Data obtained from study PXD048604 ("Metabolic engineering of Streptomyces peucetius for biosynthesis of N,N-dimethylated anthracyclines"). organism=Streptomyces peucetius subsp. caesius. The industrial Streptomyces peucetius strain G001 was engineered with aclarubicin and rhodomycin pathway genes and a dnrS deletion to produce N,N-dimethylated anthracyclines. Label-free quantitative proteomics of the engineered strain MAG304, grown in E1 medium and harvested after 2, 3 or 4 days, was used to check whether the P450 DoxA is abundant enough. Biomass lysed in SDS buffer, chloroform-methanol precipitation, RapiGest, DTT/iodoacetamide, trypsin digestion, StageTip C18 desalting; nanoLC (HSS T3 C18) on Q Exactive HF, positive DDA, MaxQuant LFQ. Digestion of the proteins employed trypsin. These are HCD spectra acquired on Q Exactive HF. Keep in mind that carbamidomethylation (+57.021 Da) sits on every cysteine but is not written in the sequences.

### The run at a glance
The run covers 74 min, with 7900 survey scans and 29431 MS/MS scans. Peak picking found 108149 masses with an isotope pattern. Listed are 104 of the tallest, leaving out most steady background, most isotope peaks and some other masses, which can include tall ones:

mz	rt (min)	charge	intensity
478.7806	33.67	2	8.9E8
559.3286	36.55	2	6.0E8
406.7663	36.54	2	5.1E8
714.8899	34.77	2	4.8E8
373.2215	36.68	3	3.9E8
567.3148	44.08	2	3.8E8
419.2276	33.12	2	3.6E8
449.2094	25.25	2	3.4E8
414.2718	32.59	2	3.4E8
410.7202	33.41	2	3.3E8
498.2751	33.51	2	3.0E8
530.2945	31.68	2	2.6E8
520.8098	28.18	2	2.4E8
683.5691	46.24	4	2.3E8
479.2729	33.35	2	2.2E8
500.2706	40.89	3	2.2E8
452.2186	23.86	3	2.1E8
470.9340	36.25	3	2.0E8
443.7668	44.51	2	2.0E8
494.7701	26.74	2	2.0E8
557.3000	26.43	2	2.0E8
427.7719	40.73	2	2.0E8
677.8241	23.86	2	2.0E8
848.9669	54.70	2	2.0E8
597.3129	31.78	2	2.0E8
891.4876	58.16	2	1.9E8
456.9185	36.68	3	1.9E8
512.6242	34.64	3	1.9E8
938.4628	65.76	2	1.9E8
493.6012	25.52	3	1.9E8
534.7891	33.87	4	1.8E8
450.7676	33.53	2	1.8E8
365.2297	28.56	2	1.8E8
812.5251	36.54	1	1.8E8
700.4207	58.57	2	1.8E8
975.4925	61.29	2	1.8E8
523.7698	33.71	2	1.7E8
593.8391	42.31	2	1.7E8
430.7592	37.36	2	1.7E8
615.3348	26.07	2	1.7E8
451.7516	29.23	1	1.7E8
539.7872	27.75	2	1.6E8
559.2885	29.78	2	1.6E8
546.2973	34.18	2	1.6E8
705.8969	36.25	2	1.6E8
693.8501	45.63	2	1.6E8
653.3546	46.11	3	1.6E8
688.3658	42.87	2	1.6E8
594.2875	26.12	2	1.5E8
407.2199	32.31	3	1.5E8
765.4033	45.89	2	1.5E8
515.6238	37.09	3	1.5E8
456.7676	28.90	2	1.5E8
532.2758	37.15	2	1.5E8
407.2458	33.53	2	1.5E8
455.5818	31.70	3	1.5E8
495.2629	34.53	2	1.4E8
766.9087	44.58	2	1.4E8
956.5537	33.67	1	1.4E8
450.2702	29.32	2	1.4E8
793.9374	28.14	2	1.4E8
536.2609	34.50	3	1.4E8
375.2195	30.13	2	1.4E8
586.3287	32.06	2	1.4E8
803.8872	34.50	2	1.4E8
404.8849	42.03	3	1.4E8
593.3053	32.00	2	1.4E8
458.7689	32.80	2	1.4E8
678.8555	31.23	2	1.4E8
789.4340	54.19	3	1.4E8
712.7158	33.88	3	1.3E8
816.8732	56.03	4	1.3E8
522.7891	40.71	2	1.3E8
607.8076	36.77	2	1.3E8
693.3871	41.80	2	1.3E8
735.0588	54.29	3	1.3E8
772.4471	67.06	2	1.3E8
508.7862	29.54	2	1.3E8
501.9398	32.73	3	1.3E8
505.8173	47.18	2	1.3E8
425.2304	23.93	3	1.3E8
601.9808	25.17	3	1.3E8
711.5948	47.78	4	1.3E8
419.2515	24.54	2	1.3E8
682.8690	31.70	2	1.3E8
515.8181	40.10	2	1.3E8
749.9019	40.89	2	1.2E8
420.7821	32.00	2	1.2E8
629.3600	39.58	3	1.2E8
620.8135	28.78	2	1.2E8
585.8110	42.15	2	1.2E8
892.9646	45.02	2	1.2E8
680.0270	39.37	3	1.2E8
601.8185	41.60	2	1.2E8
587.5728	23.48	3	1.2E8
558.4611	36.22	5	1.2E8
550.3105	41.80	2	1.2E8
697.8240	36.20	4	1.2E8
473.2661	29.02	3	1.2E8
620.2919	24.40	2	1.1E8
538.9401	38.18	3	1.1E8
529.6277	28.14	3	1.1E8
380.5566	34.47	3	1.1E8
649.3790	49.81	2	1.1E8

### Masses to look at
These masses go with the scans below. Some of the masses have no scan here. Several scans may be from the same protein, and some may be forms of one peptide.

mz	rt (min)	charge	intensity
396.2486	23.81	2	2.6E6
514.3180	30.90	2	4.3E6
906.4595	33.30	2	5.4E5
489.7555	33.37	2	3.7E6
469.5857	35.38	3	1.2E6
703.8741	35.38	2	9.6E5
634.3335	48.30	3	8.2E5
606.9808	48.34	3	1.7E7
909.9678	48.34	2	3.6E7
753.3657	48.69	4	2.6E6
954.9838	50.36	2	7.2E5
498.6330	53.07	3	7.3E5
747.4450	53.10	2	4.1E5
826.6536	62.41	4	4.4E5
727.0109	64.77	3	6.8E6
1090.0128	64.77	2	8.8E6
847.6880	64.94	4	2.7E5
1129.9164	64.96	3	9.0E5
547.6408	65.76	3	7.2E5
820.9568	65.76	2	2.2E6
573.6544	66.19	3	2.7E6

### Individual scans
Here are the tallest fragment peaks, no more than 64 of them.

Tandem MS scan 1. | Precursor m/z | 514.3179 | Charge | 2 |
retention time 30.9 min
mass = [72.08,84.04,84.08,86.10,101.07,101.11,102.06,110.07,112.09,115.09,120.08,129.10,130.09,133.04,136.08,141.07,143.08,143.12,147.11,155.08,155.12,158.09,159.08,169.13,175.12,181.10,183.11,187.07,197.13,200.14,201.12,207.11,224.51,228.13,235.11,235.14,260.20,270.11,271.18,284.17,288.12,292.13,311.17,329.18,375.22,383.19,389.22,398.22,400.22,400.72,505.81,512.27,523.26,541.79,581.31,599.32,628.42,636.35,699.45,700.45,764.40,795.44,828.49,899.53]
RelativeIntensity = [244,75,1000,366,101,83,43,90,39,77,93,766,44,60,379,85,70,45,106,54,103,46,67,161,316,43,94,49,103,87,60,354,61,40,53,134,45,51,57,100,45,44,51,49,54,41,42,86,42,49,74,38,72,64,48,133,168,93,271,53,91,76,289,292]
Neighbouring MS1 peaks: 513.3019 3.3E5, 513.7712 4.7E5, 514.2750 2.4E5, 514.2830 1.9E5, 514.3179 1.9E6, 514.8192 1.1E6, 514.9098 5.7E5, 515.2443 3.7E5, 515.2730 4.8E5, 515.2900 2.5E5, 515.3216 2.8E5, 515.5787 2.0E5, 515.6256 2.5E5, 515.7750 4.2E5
Assignments:
imm(V)	72.08
imm(E-H2O)	84.04
imm(K-NH3)	84.08
imm(L/I)	86.10
a1	101.11
imm(E)	102.06
imm(R-NH3)	112.09
y1-NH3	158.09
y1	175.12
b2-NH3	183.11
b2	200.14
internal GAV	228.13
y2-NH3	271.18
b3-H2O	311.17
b3	329.18
b4-NH3	383.19
b4	400.22
p-NH3^2+	505.81
y6	628.42
y7	699.45
y8	828.49
y9	899.53
Candidate: KAEAIGAVLR
Confidence: firm
Lower-ranked matches: -

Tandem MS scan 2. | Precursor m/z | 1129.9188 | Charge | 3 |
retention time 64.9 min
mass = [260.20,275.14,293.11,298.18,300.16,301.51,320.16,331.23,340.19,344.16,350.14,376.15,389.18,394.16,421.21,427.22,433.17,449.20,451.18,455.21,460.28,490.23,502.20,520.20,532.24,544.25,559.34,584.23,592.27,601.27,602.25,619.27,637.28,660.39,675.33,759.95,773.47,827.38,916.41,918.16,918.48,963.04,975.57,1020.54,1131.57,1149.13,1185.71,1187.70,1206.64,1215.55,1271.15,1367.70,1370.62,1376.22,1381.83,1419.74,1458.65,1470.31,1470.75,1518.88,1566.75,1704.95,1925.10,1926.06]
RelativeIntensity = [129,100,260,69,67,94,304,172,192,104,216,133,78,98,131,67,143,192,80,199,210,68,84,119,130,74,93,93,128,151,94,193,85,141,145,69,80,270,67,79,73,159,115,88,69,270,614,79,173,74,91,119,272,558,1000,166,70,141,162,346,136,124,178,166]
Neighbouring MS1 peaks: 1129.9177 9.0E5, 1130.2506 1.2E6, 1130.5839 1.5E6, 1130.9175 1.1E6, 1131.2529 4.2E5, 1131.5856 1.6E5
Assignments:
y2	260.20
internal YE	293.11
internal SPL	298.18
internal VEA	300.16
b3	320.16
y3	331.23
internal PLE	340.19
internal GYE	350.14
internal YET-H2O	376.15
internal YET	394.16
a4	421.21
internal SPLE	427.22
b4	449.20
internal GYET	451.18
internal PLED	455.21
y4	460.28
b5-H2O	532.24
y5	559.34
b6-H2O	619.27
b6	637.28
y6	660.39
y14^2+	759.95
y7	773.47
y18^2+	963.04
y9	975.57
y19^2+	1020.54
y22^2+	1149.13
y11	1185.71
y23^2+	1206.64
y24^2+	1271.15
y26-NH3^2+	1367.70
y26^2+	1376.22
y13	1381.83
y27^2+	1419.74
y14	1518.88
y18	1925.10
Candidate: VGYETSPLEDGSLDGYSVHPVPLTTLTVEALK
Confidence: firm
Lower-ranked matches: -

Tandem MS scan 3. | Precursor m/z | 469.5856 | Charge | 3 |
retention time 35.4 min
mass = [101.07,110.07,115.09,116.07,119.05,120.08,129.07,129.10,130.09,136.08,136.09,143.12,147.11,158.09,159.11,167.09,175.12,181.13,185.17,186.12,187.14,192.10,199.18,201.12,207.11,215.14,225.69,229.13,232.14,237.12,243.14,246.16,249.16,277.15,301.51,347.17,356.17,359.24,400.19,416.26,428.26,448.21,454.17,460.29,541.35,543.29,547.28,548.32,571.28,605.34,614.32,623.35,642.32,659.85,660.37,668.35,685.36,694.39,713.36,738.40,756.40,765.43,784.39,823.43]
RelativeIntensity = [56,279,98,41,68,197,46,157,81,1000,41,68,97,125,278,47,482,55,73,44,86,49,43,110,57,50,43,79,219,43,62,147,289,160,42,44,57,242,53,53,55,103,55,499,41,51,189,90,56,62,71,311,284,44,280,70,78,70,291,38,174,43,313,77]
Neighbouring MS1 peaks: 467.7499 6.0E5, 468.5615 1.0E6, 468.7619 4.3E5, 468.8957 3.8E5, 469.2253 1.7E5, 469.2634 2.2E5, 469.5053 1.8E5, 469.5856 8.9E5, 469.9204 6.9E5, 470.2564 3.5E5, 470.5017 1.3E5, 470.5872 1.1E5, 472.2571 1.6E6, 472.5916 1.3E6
Assignments:
a2	101.07
b2	129.07
imm(Y)	136.08
y1-NH3	158.09
y1	175.12
internal TL-CO	187.14
internal TL	215.14
y2-NH3	229.13
y2	246.16
y3	359.24
b4	400.19
y4	460.29
y5-H2O	605.34
a6	614.32
y5	623.35
b6	642.32
y12-NH3^2+	659.85
a7	685.36
y6	694.39
b7	713.36
a8	756.40
y7	765.43
b8	784.39
Candidate: AGDRLEAAYTLAR
Confidence: firm
Lower-ranked matches: -

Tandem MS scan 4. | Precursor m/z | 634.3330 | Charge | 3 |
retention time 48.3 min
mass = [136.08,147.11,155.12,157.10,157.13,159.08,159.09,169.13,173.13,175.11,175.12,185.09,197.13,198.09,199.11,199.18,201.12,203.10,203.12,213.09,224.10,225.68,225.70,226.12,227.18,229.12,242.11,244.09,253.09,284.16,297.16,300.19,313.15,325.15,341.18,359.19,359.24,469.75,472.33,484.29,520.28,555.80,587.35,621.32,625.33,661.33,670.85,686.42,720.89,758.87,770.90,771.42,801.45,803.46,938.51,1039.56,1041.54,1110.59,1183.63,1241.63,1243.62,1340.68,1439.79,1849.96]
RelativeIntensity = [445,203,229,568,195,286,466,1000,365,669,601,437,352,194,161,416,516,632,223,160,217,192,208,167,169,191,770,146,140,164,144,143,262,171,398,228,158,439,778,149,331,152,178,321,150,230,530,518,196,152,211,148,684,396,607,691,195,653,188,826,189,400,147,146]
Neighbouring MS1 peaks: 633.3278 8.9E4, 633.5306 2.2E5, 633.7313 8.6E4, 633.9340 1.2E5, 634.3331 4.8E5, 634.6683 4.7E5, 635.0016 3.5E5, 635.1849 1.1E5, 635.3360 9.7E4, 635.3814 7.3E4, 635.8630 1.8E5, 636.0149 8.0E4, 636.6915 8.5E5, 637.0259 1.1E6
Assignments:
internal TG	159.08
internal TV-CO	173.13
a2	175.11
y1	175.12
b2-H2O	185.09
internal TV	201.12
b2	203.10
internal DL	229.12
b3-H2O	242.11
internal HD	253.09
internal TVV	300.19
internal GTTV	359.19
y3	359.24
y8^2+	469.75
y4	472.33
y9^2+	520.28
y10^2+	555.80
y5	587.35
y11^2+	621.32
y12^2+	670.85
y6	686.42
y14^2+	770.90
y7	801.45
y8	938.51
y9	1039.56
y10	1110.59
y11	1241.63
y12	1340.68
y13	1439.79
Candidate: TTGTTVVMATHDVDLALR
Confidence: firm
Lower-ranked matches: -

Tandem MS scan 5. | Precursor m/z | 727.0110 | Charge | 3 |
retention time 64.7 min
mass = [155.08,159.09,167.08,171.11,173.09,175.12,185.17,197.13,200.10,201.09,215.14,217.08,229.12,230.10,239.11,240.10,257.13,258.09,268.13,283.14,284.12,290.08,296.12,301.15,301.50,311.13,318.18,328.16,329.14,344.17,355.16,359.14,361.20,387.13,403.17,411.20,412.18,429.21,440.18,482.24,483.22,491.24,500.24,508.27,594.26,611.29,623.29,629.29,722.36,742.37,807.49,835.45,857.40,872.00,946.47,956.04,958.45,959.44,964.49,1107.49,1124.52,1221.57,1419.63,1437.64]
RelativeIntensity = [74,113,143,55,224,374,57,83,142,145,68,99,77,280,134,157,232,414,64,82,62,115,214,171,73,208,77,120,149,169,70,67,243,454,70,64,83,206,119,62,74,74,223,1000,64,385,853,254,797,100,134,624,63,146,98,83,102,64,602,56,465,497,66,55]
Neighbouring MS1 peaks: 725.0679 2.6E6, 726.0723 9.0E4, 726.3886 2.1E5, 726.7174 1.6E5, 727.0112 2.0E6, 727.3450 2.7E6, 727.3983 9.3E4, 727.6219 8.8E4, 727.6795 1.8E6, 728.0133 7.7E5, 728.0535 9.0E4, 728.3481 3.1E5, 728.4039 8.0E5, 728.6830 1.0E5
Assignments:
b2-H2O	155.08
imm(W)	159.09
b2	173.09
y1	175.12
internal AQ	200.10
internal AE	201.09
internal DT	217.08
internal ID	229.12
internal PC-CO	230.10
internal QQ	257.13
internal PC	258.09
b3-H2O	283.14
b3-NH3	284.12
internal CE	290.08
b3	301.15
internal QAE-H2O	311.13
internal AQQ	328.16
internal QAE	329.14
y2-NH3	344.17
internal TPC	359.14
y2	361.20
internal PCE	387.13
internal CEL	403.17
b4-H2O	411.20
b4-NH3	412.18
b4	429.21
b5-H2O	482.24
b5-NH3	483.22
y3-NH3	491.24
y3	508.27
y9^2+	611.29
y4	623.29
b6	629.29
y5	722.36
b7	742.37
y6	835.45
b8	857.40
y7-H2O	946.47
b9	958.45
y7	964.49
y8-NH3	1107.49
y8	1124.52
y9	1221.57
y11-H2O	1419.63
y11	1437.64
Candidate: TAQQAEIDTPCELVDFWR
Confidence: firm
Lower-ranked matches: -

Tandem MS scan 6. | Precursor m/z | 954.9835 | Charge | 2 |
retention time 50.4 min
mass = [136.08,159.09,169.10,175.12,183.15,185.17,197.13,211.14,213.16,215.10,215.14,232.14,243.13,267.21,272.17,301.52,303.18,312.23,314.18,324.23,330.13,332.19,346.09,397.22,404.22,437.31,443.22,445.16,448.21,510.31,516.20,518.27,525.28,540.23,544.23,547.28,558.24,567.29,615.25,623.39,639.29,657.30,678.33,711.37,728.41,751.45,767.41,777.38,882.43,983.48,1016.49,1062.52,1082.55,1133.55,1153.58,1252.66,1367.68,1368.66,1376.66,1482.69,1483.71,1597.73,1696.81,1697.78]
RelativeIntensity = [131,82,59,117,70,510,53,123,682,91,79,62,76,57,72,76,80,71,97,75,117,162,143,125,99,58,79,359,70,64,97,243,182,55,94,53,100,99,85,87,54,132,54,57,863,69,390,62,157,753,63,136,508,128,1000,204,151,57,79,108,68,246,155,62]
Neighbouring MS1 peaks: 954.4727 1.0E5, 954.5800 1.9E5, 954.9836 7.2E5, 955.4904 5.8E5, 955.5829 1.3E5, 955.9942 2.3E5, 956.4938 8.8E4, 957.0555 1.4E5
Assignments:
imm(Y)	136.08
y1	175.12
a2	185.17
b2	213.16
internal VD	215.10
y2	232.14
y3	303.18
b3	312.23
internal VDD	330.13
internal DDD	346.09
y4	404.22
internal LVDD	443.22
internal VDDD	445.16
y5	567.29
b6-H2O	639.29
b6	657.30
y7	767.41
y8	882.43
y9	983.48
y10	1082.55
y11	1153.58
y12	1252.66
y13	1367.68
y14	1482.69
y15	1597.73
y16	1696.81
Candidate: VLVDDDVAVTDSLYTAGR
Confidence: firm
Lower-ranked matches: -

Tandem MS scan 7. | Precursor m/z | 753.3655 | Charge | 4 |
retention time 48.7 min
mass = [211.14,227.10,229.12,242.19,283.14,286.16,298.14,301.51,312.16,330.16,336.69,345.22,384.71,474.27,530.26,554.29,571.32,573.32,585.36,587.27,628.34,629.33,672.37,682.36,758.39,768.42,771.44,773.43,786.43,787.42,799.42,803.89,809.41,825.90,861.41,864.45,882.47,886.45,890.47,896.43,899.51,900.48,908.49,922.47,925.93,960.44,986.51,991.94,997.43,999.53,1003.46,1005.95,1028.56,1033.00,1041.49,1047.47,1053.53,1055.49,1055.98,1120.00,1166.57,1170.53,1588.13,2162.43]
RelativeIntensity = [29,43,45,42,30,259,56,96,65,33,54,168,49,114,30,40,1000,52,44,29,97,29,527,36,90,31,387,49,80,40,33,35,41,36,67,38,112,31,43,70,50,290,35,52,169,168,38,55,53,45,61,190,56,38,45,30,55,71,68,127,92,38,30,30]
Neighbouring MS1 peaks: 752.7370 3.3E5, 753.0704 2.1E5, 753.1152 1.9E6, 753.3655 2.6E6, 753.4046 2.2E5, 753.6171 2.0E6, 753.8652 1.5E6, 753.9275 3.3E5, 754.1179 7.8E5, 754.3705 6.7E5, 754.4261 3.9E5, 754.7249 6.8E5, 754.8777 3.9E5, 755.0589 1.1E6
Assignments: -
Candidate: no peptide assigned

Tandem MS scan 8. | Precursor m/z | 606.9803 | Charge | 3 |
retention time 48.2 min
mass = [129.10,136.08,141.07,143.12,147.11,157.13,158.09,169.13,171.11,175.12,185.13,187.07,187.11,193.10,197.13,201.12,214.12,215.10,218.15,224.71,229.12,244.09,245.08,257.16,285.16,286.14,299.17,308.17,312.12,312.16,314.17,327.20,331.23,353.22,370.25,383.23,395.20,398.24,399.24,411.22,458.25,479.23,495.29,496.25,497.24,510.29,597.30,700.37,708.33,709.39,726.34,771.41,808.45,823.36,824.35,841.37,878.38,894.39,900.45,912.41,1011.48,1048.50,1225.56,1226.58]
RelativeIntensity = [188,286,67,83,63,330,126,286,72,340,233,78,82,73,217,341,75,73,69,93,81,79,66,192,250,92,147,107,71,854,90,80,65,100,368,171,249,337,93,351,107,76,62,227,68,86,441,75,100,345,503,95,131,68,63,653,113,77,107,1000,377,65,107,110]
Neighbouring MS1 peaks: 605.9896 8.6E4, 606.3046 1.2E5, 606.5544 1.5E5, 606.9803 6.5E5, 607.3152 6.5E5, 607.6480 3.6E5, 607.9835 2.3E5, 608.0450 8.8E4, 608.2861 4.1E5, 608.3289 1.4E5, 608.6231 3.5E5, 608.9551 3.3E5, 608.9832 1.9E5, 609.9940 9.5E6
Assignments:
imm(Y)	136.08
internal VA-CO	143.12
a2	157.13
y1-NH3	158.09
internal VP-CO	169.13
internal VA	171.11
y1	175.12
b2	185.13
internal AD	187.07
internal VD-CO	187.11
internal VP	197.13
internal GGV	214.12
internal VD	215.10
internal DE	245.08
internal AGGV	285.16
internal VAD	286.14
b4	299.17
internal PVD	312.16
internal VDV	314.17
internal GVPV	353.22
a5	370.25
y3	395.20
b5	398.24
internal VPVD	411.22
y4-NH3	479.23
b6	495.29
y4	496.25
internal PVDVV	510.29
y5	597.30
y6-H2O	708.33
b8	709.39
y6	726.34
b9	808.45
y7-H2O	823.36
y7-NH3	824.35
y7	841.37
y8-H2O	894.39
y8	912.41
y9	1011.48
y11	1225.56
Candidate: LAGGVPVDVVADETTGYR
Confidence: firm
Lower-ranked matches: -

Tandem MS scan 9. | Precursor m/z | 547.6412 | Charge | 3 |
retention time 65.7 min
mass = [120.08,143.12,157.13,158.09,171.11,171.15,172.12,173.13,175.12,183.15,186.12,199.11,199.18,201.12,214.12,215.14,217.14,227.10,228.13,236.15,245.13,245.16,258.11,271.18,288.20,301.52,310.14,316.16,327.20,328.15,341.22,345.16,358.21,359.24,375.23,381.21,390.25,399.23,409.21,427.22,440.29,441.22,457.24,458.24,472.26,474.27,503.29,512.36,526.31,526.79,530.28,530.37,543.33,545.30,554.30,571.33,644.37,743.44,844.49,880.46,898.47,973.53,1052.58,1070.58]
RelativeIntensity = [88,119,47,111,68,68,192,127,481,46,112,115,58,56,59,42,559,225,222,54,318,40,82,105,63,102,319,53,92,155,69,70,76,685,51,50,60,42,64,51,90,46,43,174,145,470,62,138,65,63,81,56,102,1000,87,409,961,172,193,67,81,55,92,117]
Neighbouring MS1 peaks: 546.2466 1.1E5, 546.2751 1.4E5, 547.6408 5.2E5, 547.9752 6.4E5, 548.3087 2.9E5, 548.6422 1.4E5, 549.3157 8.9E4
Assignments:
internal VA-CO	143.12
y1-NH3	158.09
internal VA	171.11
internal TV-CO	173.13
y1	175.12
internal NV-CO	186.12
internal PE-CO	199.11
internal TV	201.12
internal NV	214.12
a2	217.14
internal PE	227.10
internal IN	228.13
b2	245.13
internal ADA	258.11
y2-NH3	271.18
y2	288.20
internal PET-H2O	310.14
internal INV	327.20
internal PET	328.15
internal LIN	341.22
b3	358.21
y3	359.24
internal VPET	427.22
internal LINV	440.29
y4-NH3	457.24
b4	472.26
y4	474.27
y10-H2O^2+	526.79
a5	543.33
y5	545.30
b5-NH3	554.30
b5	571.33
y6	644.37
y7	743.44
y8	844.49
b8-H2O	880.46
b8	898.47
y9	973.53
y10-H2O	1052.58
y10	1070.58
Candidate: MLINVPETVVADALR
Confidence: firm
Lower-ranked matches: -

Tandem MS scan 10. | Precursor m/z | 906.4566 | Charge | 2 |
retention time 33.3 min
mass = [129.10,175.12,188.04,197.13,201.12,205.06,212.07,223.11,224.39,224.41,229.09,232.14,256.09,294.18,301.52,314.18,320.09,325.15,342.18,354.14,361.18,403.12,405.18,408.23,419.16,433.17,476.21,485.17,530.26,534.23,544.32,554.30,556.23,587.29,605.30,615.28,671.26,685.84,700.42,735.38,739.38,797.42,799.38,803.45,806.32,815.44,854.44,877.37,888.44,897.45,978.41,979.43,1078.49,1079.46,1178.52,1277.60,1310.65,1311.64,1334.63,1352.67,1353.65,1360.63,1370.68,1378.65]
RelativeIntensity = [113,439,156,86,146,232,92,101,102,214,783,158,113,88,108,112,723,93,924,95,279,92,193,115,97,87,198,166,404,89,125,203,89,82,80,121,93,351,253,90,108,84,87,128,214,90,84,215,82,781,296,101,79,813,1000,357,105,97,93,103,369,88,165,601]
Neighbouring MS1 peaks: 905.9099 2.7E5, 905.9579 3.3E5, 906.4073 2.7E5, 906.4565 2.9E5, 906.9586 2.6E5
Assignments:
y1	175.12
b2-NH3	212.07
b2	229.09
a3	314.18
b3-NH3	325.15
b3	342.18
y9^2+	530.26
y5	544.32
internal PVDED	556.23
internal PVDEDD	671.26
y12^2+	685.84
y6	700.42
y7	815.44
p-NH3^2+	897.45
b9-NH3	979.43
y12-H2O	1352.67
y12-NH3	1353.65
y12	1370.68
Candidate: NNIVPVDEDDRNAIAR picked at isotope +1
Confidence: firm
Lower-ranked matches: -

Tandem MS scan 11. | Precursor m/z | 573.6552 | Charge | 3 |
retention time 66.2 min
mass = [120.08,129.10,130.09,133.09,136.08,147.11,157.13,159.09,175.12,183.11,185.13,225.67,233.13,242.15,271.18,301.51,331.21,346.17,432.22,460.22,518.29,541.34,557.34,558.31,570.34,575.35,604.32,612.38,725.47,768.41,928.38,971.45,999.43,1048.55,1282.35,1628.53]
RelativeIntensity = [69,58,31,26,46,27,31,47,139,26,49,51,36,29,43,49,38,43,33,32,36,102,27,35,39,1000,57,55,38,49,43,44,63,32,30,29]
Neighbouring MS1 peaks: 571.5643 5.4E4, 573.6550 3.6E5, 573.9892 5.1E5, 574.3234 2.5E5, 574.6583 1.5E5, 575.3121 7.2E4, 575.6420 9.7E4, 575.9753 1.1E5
Assignments: -
Candidate: unassigned

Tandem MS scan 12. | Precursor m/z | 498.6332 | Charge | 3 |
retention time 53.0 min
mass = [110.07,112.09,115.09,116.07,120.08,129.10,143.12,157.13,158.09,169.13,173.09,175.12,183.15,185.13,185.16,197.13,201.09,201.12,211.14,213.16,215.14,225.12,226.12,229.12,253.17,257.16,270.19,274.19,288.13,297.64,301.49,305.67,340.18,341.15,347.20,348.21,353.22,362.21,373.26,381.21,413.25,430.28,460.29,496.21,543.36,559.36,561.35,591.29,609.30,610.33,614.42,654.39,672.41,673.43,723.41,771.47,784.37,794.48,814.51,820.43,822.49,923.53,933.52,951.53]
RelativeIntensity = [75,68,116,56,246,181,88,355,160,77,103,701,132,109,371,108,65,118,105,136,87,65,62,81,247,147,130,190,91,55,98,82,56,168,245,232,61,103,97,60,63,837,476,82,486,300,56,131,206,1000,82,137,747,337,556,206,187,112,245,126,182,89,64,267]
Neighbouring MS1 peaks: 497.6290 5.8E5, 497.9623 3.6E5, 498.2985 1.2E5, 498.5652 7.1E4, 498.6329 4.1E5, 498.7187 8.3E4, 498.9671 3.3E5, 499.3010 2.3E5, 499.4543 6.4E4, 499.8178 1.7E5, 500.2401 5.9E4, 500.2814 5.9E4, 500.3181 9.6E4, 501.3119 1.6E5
Assignments:
imm(R-NH3)	112.09
y1-NH3	158.09
y1	175.12
internal LV-CO	185.16
internal DL-CO	201.12
internal LV	213.16
internal PQ	226.12
internal DL	229.12
b2-NH3	253.17
y2-NH3	257.16
b2	270.19
y2	274.19
b5^2+	305.67
internal PQD	341.15
b6^2+	362.21
y3	373.26
y4-NH3	413.25
y4	430.28
y5	543.36
b5	610.33
y6-H2O	654.39
y6	672.41
b6	723.41
y7	771.47
b7	822.49
a8	923.53
b8-H2O	933.52
b8	951.53
Candidate: LRPQDLVELGVVR
Confidence: firm
Lower-ranked matches: -

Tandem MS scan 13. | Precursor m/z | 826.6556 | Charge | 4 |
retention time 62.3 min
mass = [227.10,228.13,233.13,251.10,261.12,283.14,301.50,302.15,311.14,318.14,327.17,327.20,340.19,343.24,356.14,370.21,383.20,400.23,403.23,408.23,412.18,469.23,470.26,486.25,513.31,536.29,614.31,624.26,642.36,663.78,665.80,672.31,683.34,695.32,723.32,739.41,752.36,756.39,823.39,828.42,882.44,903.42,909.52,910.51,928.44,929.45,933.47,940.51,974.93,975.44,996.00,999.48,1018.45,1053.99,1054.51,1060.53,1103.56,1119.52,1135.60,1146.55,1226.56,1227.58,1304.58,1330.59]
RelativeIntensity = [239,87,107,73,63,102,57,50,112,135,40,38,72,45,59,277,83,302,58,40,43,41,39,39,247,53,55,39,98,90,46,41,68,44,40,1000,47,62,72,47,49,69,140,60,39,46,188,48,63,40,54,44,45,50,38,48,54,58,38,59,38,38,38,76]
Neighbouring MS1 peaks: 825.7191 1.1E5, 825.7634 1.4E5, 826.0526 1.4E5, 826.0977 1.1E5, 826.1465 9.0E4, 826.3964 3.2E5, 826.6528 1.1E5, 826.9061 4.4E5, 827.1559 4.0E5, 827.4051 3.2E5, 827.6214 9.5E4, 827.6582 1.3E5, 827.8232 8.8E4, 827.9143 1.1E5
Assignments:
internal PE	227.10
internal PY-CO	233.13
internal PY	261.12
internal FY-CO	283.14
internal FY	311.14
internal PYG	318.14
b3-NH3	340.19
y7^2+	370.21
y4-NH3	383.20
y4	400.23
y5	513.31
b6	614.31
y6	642.36
y7	739.41
y9	909.52
b8	928.44
b18^2+	974.93
b9	999.48
b10	1146.55
b22^2+	1226.56
Candidate: LKDAADWQAFYGSEHAGTWPYGLPELPGAR
Confidence: good
Lower-ranked matches: -

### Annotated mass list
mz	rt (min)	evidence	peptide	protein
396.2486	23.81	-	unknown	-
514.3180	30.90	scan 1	KAEAIGAVLR	-
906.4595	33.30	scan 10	NNIVPVDEDDRNAIAR picked at isotope +1	-
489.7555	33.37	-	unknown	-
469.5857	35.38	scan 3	AGDRLEAAYTLAR	Acetyl-coenzyme A carboxylase carboxyl transferase subunits beta/alpha (A0ABY6I7Z0)
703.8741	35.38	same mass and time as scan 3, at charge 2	AGDRLEAAYTLAR	Acetyl-coenzyme A carboxylase carboxyl transferase subunits beta/alpha (A0ABY6I7Z0)
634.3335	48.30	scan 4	TTGTTVVMATHDVDLALR	-
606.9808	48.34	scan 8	LAGGVPVDVVADETTGYR	-
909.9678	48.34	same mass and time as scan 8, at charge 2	LAGGVPVDVVADETTGYR	-
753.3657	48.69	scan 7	unknown	-
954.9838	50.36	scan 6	VLVDDDVAVTDSLYTAGR	dhaK
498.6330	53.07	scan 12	LRPQDLVELGVVR	Acetyl-coenzyme A carboxylase carboxyl transferase subunits beta/alpha (A0ABY6I7Z0)
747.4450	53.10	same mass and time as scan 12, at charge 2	LRPQDLVELGVVR	Acetyl-coenzyme A carboxylase carboxyl transferase subunits beta/alpha (A0ABY6I7Z0)
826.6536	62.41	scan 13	LKDAADWQAFYGSEHAGTWPYGLPELPGAR	-
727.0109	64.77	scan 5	TAQQAEIDTPCELVDFWR	-
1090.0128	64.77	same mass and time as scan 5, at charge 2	TAQQAEIDTPCELVDFWR	-
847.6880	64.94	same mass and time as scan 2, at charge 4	VGYETSPLEDGSLDGYSVHPVPLTTLTVEALK	-
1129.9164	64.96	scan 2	VGYETSPLEDGSLDGYSVHPVPLTTLTVEALK	-
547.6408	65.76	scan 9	MLINVPETVVADALR	dhaK
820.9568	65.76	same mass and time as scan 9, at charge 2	MLINVPETVVADALR	dhaK
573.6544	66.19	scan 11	unknown	-

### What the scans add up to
- Scans 3 and 12: 2 peptides of Acetyl-coenzyme A carboxylase carboxyl transferase subunits beta/alpha (OGH68_10985, A0ABY6I7Z0). These scans cover residues 86-98 and 440-452 of its 459 residues.
- Scans 6 and 9: 2 peptides of Dihydroxyacetone kinase subunit DhaK (dhaK, A0ABY6I3V5). These scans cover residues 3-17 and 130-147 of its 330 residues.